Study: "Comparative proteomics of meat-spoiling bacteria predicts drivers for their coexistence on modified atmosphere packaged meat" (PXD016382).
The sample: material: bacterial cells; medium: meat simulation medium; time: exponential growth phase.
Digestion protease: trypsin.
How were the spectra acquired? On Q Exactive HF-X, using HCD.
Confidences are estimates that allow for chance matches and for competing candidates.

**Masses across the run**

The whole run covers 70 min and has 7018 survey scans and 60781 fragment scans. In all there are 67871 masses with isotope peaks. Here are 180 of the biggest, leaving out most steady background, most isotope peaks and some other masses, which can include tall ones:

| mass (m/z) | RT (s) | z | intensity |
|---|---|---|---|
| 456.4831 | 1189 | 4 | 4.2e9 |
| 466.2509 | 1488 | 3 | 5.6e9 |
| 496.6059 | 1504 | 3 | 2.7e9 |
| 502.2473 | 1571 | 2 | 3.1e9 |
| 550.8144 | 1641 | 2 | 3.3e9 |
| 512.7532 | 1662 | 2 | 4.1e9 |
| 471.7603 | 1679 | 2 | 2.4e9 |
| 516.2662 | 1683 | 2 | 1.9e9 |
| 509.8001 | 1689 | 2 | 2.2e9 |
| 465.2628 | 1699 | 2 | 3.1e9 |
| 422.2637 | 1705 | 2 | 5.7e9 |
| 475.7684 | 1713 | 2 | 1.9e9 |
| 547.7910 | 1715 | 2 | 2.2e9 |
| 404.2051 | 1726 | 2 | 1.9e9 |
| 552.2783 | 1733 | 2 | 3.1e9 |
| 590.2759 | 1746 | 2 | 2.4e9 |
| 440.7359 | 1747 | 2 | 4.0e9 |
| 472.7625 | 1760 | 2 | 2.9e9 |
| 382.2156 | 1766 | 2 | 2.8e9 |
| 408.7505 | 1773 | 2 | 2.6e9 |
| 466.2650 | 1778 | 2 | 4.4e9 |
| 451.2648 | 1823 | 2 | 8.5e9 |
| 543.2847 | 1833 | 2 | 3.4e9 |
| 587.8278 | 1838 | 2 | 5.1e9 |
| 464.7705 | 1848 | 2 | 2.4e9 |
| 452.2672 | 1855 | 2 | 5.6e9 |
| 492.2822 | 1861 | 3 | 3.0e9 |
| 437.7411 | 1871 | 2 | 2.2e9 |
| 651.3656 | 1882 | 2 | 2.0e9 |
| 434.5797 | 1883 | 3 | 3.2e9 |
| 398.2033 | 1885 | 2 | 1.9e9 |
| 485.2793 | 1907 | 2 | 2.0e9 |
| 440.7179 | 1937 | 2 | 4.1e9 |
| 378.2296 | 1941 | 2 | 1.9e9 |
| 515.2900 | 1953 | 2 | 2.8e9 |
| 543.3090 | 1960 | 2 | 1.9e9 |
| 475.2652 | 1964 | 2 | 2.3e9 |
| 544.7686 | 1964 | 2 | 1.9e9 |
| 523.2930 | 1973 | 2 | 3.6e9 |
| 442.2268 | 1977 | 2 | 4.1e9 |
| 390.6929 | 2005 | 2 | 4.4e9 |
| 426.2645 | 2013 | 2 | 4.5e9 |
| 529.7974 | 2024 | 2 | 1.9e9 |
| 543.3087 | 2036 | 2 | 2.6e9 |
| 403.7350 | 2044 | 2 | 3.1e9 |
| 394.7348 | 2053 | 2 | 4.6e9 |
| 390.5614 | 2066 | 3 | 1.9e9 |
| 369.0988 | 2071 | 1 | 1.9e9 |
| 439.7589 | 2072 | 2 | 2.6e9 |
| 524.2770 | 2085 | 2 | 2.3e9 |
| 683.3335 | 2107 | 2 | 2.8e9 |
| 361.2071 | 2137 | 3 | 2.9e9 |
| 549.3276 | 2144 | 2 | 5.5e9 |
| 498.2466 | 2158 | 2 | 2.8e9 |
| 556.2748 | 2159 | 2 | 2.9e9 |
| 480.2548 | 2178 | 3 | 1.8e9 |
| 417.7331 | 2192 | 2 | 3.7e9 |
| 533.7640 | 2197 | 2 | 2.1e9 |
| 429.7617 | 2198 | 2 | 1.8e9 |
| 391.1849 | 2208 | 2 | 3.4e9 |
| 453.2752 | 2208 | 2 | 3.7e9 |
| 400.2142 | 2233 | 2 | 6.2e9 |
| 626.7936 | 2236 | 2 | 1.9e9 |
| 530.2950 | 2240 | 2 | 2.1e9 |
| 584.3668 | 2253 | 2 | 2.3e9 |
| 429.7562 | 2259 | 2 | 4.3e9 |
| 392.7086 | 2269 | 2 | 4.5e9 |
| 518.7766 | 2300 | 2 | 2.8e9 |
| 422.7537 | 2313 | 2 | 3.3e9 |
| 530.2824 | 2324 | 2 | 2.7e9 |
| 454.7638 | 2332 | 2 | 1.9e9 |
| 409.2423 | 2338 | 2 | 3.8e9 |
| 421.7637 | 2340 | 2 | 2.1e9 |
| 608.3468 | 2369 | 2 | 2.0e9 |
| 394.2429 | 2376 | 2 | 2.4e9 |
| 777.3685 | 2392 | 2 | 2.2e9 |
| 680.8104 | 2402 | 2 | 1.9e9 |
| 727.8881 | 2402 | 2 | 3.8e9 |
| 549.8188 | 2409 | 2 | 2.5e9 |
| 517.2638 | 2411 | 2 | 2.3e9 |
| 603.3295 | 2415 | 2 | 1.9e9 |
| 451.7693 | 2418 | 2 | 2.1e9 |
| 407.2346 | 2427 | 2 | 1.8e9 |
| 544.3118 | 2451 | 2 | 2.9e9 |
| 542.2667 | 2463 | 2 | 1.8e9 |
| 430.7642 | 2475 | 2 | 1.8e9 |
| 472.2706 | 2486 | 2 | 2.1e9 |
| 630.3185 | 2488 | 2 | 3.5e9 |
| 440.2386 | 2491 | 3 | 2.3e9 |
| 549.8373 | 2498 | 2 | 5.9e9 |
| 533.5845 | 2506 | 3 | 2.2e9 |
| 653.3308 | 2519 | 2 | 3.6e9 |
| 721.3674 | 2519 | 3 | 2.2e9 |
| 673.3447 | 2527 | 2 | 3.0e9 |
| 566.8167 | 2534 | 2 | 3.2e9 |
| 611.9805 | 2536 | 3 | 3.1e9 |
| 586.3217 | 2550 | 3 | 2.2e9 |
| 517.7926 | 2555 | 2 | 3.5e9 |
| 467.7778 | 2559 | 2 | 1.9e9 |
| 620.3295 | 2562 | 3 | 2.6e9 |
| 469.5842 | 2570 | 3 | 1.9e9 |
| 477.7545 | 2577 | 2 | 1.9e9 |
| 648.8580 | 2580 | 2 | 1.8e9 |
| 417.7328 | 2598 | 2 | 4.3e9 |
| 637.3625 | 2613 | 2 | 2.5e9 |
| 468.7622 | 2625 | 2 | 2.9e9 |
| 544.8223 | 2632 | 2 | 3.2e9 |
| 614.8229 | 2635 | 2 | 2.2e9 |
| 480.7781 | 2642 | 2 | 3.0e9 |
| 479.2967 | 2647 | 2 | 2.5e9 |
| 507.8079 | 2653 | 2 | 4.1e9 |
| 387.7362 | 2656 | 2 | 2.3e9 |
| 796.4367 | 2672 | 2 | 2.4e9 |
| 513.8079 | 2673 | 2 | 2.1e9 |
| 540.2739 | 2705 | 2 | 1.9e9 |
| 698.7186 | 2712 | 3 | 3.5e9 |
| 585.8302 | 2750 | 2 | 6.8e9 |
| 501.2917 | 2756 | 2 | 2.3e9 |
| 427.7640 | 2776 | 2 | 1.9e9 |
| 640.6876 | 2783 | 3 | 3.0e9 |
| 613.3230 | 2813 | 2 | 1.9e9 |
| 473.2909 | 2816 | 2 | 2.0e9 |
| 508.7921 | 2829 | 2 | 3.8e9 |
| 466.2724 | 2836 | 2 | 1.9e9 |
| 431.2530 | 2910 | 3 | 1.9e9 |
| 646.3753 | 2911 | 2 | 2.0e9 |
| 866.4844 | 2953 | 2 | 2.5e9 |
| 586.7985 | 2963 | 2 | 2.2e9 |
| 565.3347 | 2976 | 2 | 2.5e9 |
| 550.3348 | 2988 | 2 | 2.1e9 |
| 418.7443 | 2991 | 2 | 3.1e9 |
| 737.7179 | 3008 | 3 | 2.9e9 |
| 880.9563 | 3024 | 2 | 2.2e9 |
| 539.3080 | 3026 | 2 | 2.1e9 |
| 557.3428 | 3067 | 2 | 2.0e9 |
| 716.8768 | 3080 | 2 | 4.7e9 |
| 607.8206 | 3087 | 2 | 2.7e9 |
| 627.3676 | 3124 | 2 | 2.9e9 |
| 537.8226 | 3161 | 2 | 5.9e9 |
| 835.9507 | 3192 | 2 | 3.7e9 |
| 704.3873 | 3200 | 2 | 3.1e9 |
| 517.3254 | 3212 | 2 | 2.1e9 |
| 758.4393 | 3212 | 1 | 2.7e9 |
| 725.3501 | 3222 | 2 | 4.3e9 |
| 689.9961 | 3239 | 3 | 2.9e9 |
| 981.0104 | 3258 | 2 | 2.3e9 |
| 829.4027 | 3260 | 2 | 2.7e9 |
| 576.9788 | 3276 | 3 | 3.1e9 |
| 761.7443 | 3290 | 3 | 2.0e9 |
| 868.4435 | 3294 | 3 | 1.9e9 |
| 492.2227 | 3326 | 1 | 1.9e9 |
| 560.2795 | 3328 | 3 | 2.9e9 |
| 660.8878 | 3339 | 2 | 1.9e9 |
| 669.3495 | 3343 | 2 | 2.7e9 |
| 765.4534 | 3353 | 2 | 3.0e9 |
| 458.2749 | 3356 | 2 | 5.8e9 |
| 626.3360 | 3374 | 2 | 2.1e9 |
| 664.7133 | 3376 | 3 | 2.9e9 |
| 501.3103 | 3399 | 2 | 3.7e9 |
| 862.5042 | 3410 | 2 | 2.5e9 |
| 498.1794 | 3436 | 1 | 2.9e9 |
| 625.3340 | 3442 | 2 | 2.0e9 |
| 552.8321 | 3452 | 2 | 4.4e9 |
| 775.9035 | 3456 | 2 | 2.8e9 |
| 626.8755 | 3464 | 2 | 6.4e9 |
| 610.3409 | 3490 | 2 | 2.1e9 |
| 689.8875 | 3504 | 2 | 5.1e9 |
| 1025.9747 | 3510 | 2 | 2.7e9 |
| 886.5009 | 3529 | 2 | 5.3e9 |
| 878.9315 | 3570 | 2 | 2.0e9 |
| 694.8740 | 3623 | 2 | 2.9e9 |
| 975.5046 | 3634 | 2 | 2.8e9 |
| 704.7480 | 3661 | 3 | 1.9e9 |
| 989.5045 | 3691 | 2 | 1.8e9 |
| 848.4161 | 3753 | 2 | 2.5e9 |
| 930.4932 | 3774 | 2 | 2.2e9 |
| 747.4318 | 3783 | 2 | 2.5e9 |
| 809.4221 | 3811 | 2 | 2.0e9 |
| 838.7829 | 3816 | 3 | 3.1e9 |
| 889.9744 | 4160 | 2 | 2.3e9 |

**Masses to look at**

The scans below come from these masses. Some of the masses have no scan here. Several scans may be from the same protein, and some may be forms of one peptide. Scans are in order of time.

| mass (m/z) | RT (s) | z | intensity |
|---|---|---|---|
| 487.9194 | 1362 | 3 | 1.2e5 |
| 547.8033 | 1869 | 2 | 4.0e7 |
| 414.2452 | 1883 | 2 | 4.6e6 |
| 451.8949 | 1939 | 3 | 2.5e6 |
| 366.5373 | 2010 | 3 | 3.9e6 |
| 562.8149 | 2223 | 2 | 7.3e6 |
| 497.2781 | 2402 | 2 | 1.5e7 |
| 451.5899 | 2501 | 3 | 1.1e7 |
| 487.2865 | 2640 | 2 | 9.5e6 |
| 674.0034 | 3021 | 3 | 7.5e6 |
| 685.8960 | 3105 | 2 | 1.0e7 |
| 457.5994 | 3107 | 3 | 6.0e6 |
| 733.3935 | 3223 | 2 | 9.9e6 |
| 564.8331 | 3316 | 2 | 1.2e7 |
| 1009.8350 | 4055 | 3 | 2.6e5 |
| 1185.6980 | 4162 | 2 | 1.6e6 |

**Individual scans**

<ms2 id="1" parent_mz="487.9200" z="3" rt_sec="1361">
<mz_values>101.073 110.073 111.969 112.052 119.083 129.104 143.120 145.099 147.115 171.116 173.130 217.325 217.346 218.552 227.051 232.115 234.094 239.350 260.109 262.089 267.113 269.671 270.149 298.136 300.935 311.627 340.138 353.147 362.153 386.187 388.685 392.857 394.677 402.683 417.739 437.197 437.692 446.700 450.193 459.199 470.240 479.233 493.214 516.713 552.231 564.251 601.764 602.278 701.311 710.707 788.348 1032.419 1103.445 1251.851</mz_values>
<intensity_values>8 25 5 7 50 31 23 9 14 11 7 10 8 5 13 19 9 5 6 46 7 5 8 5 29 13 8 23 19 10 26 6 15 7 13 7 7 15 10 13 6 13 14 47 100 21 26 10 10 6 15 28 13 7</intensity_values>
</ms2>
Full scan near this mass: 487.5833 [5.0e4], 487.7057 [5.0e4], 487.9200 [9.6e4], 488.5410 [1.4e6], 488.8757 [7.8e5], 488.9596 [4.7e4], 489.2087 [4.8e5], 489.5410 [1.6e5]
Matched peaks: no ion series assigned
Best candidate: no reliable match

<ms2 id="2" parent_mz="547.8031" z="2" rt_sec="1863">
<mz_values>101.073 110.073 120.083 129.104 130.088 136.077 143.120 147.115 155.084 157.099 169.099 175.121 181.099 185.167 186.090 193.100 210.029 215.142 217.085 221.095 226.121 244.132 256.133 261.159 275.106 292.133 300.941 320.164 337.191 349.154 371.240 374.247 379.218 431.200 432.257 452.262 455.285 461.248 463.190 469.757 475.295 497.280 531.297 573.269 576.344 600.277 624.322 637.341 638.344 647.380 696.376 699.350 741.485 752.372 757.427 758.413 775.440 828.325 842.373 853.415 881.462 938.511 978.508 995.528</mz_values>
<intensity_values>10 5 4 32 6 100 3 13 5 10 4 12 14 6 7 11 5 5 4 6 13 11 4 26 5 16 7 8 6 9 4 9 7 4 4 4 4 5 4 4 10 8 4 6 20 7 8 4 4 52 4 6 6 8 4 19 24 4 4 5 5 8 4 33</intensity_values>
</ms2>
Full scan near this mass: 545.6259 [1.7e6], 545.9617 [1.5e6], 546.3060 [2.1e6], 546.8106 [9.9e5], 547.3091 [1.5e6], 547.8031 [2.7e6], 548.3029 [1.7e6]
Matched peaks: 136.077: Y immonium, 647.380: y6, 995.528: y9, 129.104: a2, 261.159: y2, 775.440: y7, 576.344: y5, 758.413: y7-NH3, 292.133: internal YQ, 147.115: y1, 193.100: internal GY-CO, 244.132: y2-NH3, 475.295: y4, 101.073: Q immonium, 157.099: b2, 374.247: y3, 349.154: internal GYQ, 320.164: b3, 938.511: y8, 379.218: y7-H2O 2+, 221.095: internal GY, 130.088: y1-NH3, 461.248: y8-NH3 2+, 215.142: internal TI, 469.757: y8 2+, 978.508: y9-NH3, 757.427: y7-H2O, 431.200: b4-NH3
Best candidate: VGYQATTINK (prob. 99%)
Protein: Regulatory protein, TetR (C122C_1596, A0A9Q3SW05)

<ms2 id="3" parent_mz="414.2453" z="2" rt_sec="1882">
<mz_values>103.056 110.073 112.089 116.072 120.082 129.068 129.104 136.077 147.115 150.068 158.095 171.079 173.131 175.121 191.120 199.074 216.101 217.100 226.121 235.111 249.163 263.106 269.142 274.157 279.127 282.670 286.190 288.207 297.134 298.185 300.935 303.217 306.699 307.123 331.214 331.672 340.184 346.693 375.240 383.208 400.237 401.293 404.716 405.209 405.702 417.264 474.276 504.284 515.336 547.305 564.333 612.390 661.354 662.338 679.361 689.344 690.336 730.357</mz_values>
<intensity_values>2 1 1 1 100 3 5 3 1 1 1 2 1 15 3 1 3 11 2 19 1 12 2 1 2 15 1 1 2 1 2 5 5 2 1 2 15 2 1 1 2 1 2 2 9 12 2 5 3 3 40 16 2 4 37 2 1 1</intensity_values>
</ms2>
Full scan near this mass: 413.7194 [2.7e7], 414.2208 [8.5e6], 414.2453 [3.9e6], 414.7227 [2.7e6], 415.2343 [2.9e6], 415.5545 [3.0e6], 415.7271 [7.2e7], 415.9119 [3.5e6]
Matched peaks: 612.390: y5, 175.121: y1, 306.699: y5 2+, 216.101: b2, 515.336: y4, 112.089: R-NH3 immonium, 401.293: y3, 158.095: y1-NH3, 288.207: y2, 199.074: b2-NH3, 298.185: y5-NH3 2+
Best candidate: TNPNIIR (prob. 90%)
Protein: DNA-3-methyladenine glycosylase (C122C_0194, A0A9Q3SVU8)

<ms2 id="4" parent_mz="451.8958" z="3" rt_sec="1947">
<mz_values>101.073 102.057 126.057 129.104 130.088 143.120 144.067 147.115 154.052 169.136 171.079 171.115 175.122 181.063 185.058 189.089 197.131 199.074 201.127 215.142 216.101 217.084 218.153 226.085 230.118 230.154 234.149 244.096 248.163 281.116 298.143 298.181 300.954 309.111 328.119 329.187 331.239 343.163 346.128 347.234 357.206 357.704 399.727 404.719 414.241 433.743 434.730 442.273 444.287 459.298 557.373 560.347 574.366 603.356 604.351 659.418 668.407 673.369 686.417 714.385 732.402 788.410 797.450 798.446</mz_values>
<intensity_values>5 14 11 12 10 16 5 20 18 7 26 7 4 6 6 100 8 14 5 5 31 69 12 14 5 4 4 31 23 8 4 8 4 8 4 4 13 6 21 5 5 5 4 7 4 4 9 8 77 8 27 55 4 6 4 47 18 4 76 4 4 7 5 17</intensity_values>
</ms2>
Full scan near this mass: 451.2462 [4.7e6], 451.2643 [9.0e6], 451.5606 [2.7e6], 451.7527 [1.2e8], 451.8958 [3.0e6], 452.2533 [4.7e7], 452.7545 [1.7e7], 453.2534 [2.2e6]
Matched peaks: no ion series assigned
Best candidate: not identified

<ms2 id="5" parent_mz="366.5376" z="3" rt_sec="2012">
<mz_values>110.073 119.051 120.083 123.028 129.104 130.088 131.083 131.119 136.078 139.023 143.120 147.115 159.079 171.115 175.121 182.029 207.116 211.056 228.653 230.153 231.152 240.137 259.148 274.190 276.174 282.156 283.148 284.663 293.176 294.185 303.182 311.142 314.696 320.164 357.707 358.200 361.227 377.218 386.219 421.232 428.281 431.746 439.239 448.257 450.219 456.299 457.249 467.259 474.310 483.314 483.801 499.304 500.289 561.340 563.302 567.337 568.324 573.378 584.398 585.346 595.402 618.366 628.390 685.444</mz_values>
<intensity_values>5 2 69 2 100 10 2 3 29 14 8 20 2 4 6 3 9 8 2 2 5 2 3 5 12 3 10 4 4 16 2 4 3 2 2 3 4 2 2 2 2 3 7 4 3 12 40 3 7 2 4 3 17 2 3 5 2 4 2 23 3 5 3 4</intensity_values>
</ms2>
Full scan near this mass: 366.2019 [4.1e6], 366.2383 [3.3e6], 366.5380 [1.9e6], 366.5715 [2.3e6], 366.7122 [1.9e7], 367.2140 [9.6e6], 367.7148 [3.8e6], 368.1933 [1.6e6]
Matched peaks: 120.083: F immonium, 136.078: Y immonium, 500.289: y4, 207.116: a2, 175.121: y1, 274.190: y2, 467.259: y8 2+, 628.390: y5, 431.746: y7 2+, 314.696: y5 2+
Best candidate: YASFKPEVR with an M+1 precursor (prob. 70%)
Protein: Exopolyphosphatase (KII88_02740, A0AB35FYE3), if the peptide is right

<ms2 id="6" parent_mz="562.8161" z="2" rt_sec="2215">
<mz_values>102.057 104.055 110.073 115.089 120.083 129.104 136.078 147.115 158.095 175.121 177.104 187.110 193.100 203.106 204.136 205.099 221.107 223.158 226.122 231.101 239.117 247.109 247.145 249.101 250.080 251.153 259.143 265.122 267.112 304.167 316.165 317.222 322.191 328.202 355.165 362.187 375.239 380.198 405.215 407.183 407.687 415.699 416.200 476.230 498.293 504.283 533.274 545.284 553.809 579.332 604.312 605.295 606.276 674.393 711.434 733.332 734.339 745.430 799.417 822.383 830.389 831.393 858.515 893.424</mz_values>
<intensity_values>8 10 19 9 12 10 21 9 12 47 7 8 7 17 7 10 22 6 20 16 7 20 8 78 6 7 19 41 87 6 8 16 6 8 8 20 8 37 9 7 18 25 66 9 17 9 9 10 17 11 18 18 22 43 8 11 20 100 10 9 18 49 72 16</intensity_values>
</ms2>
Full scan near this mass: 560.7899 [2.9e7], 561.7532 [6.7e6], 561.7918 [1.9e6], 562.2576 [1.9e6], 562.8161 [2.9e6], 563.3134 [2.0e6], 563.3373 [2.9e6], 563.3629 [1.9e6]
Matched peaks: 745.430: y7, 267.112: b2, 249.101: b2-H2O, 858.515: y8, 175.121: y1, 674.393: y6, 380.198: b3, 362.187: b3-H2O, 110.073: H immonium, 259.143: y2-NH3, 553.809: precursor-H2O 2+, 498.293: y9 2+, 158.095: y1-NH3, 504.283: y4, 375.239: y3, 102.057: a1, 251.153: internal HI, 239.117: a2, 322.191: internal HIA, 223.158: internal HI-CO
Best candidate: EHIAGLEVTR (prob. 99%)
Protein: Exopolyphosphatase (KII88_02740, A0AB35FYE3)

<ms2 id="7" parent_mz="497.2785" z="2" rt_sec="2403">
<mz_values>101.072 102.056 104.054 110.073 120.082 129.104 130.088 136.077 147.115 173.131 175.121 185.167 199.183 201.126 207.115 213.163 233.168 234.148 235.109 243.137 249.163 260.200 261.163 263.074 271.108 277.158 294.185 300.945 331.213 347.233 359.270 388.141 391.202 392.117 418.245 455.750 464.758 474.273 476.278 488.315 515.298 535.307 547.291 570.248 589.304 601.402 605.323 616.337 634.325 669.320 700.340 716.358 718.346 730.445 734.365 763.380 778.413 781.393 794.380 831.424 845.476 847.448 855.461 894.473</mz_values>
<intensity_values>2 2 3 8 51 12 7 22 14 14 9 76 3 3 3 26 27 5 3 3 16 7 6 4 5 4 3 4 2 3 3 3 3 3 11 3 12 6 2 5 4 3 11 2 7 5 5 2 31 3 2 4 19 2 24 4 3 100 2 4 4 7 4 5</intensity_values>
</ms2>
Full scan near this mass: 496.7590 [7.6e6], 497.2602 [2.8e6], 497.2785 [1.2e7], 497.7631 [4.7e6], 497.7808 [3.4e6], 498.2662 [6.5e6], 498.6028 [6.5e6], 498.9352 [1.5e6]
Matched peaks: 781.393: y7, 185.167: a2, 120.082: F immonium, 634.325: y6, 233.168: internal IF-CO, 213.163: b2, 418.245: y4, 547.291: y5, 175.121: y1, 261.163: internal IF, 894.473: y8, 763.380: y7-H2O, 235.109: internal FS, 207.115: internal FS-CO, 391.202: y7 2+, 102.056: E immonium, 331.213: y3
Best candidate: VIFSESGVR (prob. 99%)
Protein: Exopolyphosphatase (KII88_02740, A0AB35FYE3)
Probably co-isolated: M(ox)DEIEVIK, charge 2, m/z 496.76; its peaks: 147.115: y1, 260.200: y2, 263.074: b2, 359.270: y3, 392.117: b3, 488.315: y4, 601.402: y5, 730.445: y6, 845.476: y7

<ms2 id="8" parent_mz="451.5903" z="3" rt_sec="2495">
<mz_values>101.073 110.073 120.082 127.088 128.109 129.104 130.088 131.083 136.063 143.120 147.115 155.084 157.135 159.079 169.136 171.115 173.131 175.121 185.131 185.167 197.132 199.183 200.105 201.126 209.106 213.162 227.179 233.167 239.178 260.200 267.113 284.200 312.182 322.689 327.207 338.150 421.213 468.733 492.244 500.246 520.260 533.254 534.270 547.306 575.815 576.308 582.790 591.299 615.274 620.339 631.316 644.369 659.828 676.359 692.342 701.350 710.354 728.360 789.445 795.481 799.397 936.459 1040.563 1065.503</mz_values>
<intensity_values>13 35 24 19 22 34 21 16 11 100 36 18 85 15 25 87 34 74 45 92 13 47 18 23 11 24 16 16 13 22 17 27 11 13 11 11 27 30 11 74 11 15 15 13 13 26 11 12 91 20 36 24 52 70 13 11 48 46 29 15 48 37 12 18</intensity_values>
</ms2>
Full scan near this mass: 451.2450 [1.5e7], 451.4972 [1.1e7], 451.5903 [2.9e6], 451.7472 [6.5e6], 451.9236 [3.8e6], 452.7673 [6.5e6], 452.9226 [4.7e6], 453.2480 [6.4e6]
Matched peaks: 157.135: a2, 185.131: b2, 147.115: y1, 110.073: H immonium, 129.104: y1-H2O, 576.308: y10-NH3 2+, 260.200: y2, 130.088: y1-NH3, 620.339: y11 2+, 795.481: y7, 575.815: y10-H2O 2+, 101.073: Q immonium, 1040.563: y9
Best candidate: IAQNMGHDLILK (prob. 99%)
Protein: Exopolyphosphatase (KII88_02740, A0AB35FYE3)

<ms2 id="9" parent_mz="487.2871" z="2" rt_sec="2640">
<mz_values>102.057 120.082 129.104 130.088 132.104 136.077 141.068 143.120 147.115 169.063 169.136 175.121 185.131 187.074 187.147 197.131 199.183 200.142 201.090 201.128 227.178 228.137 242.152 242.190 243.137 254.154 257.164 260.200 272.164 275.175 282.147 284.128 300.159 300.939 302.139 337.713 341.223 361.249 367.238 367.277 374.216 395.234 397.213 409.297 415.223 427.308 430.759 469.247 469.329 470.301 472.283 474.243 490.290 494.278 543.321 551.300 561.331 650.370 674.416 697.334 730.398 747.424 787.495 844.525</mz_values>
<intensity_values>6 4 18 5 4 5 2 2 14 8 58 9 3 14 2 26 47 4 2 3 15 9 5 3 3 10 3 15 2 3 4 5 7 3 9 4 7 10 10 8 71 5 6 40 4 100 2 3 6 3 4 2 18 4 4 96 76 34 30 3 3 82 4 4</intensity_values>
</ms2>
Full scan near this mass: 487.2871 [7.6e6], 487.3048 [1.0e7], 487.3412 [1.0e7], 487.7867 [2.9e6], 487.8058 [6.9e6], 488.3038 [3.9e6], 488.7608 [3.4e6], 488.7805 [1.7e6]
Matched peaks: 561.331: y5, 674.416: y6, 129.104: y1-H2O, 490.290: y4, 260.200: y2, 147.115: y1, 187.074: b2, 361.249: y3, 302.139: internal AET, 169.063: b2-H2O, 300.159: b3, 102.057: a1, 284.128: internal AET-H2O, 130.088: y1-NH3, 395.234: b4-H2O, 337.713: y6 2+, 282.147: b3-H2O, 415.223: internal IAET, 472.283: y4-H2O, 543.321: y5-H2O, 844.525: y8, 787.495: y7, 242.190: y2-H2O, 272.164: a3
Best candidate: EGLIAETIK (prob. 99%)
Protein: Exopolyphosphatase (KII88_02740, A0AB35FYE3)

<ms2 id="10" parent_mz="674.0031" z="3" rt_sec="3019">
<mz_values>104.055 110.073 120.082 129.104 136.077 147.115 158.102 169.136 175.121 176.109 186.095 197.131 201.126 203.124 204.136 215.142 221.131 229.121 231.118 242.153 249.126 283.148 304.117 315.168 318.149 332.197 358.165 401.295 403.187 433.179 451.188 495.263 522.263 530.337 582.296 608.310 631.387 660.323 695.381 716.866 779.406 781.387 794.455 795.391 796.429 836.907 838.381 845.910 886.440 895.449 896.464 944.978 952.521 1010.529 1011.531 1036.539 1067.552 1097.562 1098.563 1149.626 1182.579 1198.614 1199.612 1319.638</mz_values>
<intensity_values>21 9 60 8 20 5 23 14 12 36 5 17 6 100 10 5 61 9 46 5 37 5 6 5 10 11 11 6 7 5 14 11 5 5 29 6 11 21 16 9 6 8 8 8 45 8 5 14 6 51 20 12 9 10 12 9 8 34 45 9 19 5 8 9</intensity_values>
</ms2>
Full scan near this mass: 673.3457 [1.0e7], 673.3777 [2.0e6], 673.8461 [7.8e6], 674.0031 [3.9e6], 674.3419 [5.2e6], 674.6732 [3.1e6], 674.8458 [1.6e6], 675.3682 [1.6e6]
Matched peaks: 203.124: a2, 895.449: y15 2+, 231.118: b2, 104.055: M immonium, 660.323: y11 2+, 136.077: Y immonium, 1182.579: y10, 845.910: y14 2+, 175.121: y1, 944.978: y16 2+, 358.165: internal VEE, 631.387: y5, 1319.638: y11, 110.073: H immonium, 716.866: y12 2+, 952.521: y8, 836.907: y14-H2O 2+, 1067.552: y9, 794.455: y6, 781.387: y13 2+, 886.440: y15-H2O 2+, 401.295: y3, 530.337: y4
Best candidate: MVVEELHDDGTYTELIR (prob. 99%)
Protein: Exopolyphosphatase (KII88_02740, A0AB35FYE3)
Probably co-isolated: FTSDVTLSYQGK, charge 2, m/z 673.34; its peaks: 147.115: y1, 204.136: y2, 249.126: b2, 332.197: y3, 451.188: b4, 495.263: y4, 582.296: y5, 695.381: y6, 796.429: y7, 1010.529: y9, 1097.562: y10, 1198.614: y11

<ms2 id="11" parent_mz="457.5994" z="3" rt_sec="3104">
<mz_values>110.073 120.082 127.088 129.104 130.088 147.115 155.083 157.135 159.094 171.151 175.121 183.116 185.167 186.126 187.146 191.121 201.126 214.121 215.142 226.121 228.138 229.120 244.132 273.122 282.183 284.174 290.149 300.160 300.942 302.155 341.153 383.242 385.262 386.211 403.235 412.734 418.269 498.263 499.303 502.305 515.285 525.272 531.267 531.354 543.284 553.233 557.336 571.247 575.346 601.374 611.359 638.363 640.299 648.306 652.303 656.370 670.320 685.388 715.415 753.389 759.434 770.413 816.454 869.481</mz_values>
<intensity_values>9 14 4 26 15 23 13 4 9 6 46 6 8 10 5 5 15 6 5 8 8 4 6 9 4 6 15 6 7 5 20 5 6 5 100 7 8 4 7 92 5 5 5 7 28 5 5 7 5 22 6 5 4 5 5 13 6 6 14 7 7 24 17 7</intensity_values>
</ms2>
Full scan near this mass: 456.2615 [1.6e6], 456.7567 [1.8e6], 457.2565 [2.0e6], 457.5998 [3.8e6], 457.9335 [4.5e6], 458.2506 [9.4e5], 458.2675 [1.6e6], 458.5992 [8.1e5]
Matched peaks: 403.235: y3, 502.305: y4, 175.121: y1, 543.284: b5, 770.413: b7, 601.374: y5, 290.149: y2, 201.126: internal ID-CO, 715.415: y6, 656.370: b6, 186.126: internal NV-CO, 273.122: y2-NH3, 226.121: b2-H2O, 228.138: internal LN, 753.389: b7-NH3, 869.481: b8, 244.132: b2, 214.121: internal NV, 300.160: internal EGL, 515.285: a5, 638.363: b6-H2O, 525.272: b5-H2O, 386.211: y3-NH3, 229.120: internal ID
Best candidate: DKEGLLNVVIDR (prob. 98%)
Protein: Regulatory protein, TetR (C122C_1596, A0A9Q3SW05)

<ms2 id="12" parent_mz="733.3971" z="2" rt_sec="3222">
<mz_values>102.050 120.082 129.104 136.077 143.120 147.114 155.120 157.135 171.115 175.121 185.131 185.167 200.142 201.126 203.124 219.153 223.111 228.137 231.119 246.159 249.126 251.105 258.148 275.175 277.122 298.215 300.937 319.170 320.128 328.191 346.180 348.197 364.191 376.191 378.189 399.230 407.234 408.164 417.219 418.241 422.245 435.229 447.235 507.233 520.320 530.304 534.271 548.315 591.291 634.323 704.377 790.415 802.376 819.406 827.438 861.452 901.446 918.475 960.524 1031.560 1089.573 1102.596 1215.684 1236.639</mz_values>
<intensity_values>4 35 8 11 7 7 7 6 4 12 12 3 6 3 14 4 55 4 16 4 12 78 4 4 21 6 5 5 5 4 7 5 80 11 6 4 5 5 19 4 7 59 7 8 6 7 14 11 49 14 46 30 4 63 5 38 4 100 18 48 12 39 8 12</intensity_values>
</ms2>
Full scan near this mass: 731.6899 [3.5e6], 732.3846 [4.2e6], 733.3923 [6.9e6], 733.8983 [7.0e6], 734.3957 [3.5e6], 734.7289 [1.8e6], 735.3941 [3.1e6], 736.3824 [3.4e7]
Matched peaks: 918.475: y9, 364.191: b3, 251.105: b2, 819.406: y8, 435.229: b4, 223.111: a2, 591.291: y6, 1031.560: y10, 704.377: y7, 1102.596: y11, 417.219: b4-H2O, 534.271: y5, 185.131: internal LA, 175.121: y1, 548.315: b5, 136.077: Y immonium, 1215.684: y12, 346.180: b3-H2O, 143.120: internal LG-CO, 447.235: y4, 530.304: b5-H2O, 298.215: internal LAI, 520.320: a5, 157.135: internal LA-CO, 407.234: a4, 348.197: internal YLA, 258.148: internal LGS, 328.191: internal IVD, 171.115: internal LG, 246.159: y2, 901.446: y9-NH3, 399.230: internal AIVD, 802.376: y8-NH3
Best candidate: SYLAIVDLGSNSAR (prob. 99%)
Protein: Exopolyphosphatase (KII88_02740, A0AB35FYE3)

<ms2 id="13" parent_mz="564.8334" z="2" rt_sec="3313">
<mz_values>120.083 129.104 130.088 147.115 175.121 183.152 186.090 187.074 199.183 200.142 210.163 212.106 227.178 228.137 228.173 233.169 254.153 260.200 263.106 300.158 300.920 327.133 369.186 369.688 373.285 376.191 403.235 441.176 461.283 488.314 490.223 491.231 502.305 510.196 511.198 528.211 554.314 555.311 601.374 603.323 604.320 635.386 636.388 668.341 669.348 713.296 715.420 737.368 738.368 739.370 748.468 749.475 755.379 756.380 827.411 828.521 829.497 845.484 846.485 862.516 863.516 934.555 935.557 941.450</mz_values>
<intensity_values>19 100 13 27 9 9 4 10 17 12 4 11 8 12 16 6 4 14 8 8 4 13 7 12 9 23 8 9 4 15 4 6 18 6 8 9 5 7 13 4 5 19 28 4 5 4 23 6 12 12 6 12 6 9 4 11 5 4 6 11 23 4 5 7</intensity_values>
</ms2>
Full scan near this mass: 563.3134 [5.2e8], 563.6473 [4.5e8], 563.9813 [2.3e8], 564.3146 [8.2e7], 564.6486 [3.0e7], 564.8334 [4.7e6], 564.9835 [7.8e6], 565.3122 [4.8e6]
Matched peaks: 715.420: y6, 502.305: y4, 601.374: y5, 187.074: b2, 175.121: y1, 300.158: b3, 403.235: y3
Best candidate: EGLLNVVIDR with an M+1 precursor (prob. 90%)
Protein: Regulatory protein, TetR (C122C_1596, A0A9Q3SW05)

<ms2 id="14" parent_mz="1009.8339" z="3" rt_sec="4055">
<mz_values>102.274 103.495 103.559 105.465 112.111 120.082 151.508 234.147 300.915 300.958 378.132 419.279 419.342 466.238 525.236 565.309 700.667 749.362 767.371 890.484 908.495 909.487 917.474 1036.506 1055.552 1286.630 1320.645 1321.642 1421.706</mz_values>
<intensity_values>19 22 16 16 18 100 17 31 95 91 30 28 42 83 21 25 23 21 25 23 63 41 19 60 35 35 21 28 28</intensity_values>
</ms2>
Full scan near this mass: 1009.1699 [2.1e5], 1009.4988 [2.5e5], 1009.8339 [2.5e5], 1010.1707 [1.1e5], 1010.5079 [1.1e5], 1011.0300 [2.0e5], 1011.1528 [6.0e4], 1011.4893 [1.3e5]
Matched peaks: 120.082: F immonium, 466.238: y4, 908.495: b8, 1036.506: y9, 1055.552: b9, 234.147: y2, 378.132: internal FDD, 1321.642: y12 isotope, 1421.706: y13, 565.309: y5, 767.371: b13 2+, 890.484: b8-H2O, 1320.645: y12
Best candidate: HLQDLSTIFDDFTATGNIENDLVTMSK with an M+2 precursor (prob. 90%)
Protein: Regulatory protein, TetR (C122C_1596, A0A9Q3SW05)

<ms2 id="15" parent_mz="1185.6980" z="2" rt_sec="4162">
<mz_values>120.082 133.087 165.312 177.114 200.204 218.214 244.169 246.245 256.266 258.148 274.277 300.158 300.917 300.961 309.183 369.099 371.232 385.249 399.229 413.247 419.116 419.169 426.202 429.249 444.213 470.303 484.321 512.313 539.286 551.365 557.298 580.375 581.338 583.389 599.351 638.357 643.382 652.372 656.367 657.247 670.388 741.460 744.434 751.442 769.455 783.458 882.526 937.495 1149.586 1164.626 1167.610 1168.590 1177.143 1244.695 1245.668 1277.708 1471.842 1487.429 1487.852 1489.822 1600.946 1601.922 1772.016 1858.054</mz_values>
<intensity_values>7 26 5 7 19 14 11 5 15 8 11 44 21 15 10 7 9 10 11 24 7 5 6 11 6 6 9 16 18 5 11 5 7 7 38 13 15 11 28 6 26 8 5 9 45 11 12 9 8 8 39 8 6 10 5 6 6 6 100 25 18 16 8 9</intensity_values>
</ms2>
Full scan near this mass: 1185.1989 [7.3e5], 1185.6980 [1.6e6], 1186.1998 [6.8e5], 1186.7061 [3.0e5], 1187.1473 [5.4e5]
Matched peaks: 1487.852: y13, 769.455: b8, 300.158: b3, 599.351: b6, 656.367: b7, 413.247: b4, 1600.946: y14, 512.313: b5, 643.382: y6, 638.357: b7-H2O, 882.526: b9, 244.169: y2, 429.249: y4, 385.249: a4, 1858.054: y17, 937.495: y8, 751.442: b8-H2O, 484.321: a5, 371.232: internal SGLL, 741.460: a8, 258.148: internal SGL, 1164.626: y10, 581.338: b6-H2O, 1277.708: y11, 551.365: internal PLLNL, 744.434: y13 2+
Best candidate: ADIIVSGLLPLLNLMYTINAPK with an M+1 precursor (prob. 99%)
Protein: Exopolyphosphatase (KII88_02740, A0AB35FYE3)

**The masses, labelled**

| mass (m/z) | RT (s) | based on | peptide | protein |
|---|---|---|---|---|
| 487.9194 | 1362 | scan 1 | unknown | - |
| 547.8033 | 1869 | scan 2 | VGYQATTINK | Regulatory protein, TetR (A0A9Q3SW05) |
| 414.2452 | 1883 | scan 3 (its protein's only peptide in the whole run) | TNPNIIR | DNA-3-methyladenine glycosylase (A0A9Q3SVU8) (rests on one peptide) |
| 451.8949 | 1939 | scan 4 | unknown | - |
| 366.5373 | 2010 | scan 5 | YASFKPEVR with an M+1 precursor (uncertain) | Exopolyphosphatase (A0AB35FYE3), if the peptide is right |
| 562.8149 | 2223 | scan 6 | EHIAGLEVTR | Exopolyphosphatase (A0AB35FYE3) |
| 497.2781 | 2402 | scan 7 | VIFSESGVR | Exopolyphosphatase (A0AB35FYE3) |
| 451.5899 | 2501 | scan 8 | IAQNMGHDLILK | Exopolyphosphatase (A0AB35FYE3) |
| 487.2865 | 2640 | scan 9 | EGLIAETIK | Exopolyphosphatase (A0AB35FYE3) |
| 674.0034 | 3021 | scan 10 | MVVEELHDDGTYTELIR | Exopolyphosphatase (A0AB35FYE3) |
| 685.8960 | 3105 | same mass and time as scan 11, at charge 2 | DKEGLLNVVIDR | Regulatory protein, TetR (A0A9Q3SW05) |
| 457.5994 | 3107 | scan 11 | DKEGLLNVVIDR | Regulatory protein, TetR (A0A9Q3SW05) |
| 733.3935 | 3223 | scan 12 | SYLAIVDLGSNSAR | Exopolyphosphatase (A0AB35FYE3) |
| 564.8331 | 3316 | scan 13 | EGLLNVVIDR with an M+1 precursor | Regulatory protein, TetR (A0A9Q3SW05) |
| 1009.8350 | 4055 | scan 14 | HLQDLSTIFDDFTATGNIENDLVTMSK with an M+2 precursor | Regulatory protein, TetR (A0A9Q3SW05) |
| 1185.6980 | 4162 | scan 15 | ADIIVSGLLPLLNLMYTINAPK with an M+1 precursor | Exopolyphosphatase (A0AB35FYE3) |

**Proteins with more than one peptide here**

- Scans 2, 11, 13 and 14: 4 peptides of Regulatory protein, TetR (C122C_1596, A0A9Q3SW05). These scans cover residues 24-33 and 51-89 of its 195 residues.
- Scans 6, 7, 8, 9, 10, 12 and 15: 7 peptides of Exopolyphosphatase (KII88_02740, A0AB35FYE3). These scans cover residues 2-32, 39-50 and 254-303 of its 306 residues. Scan 5 may belong here too.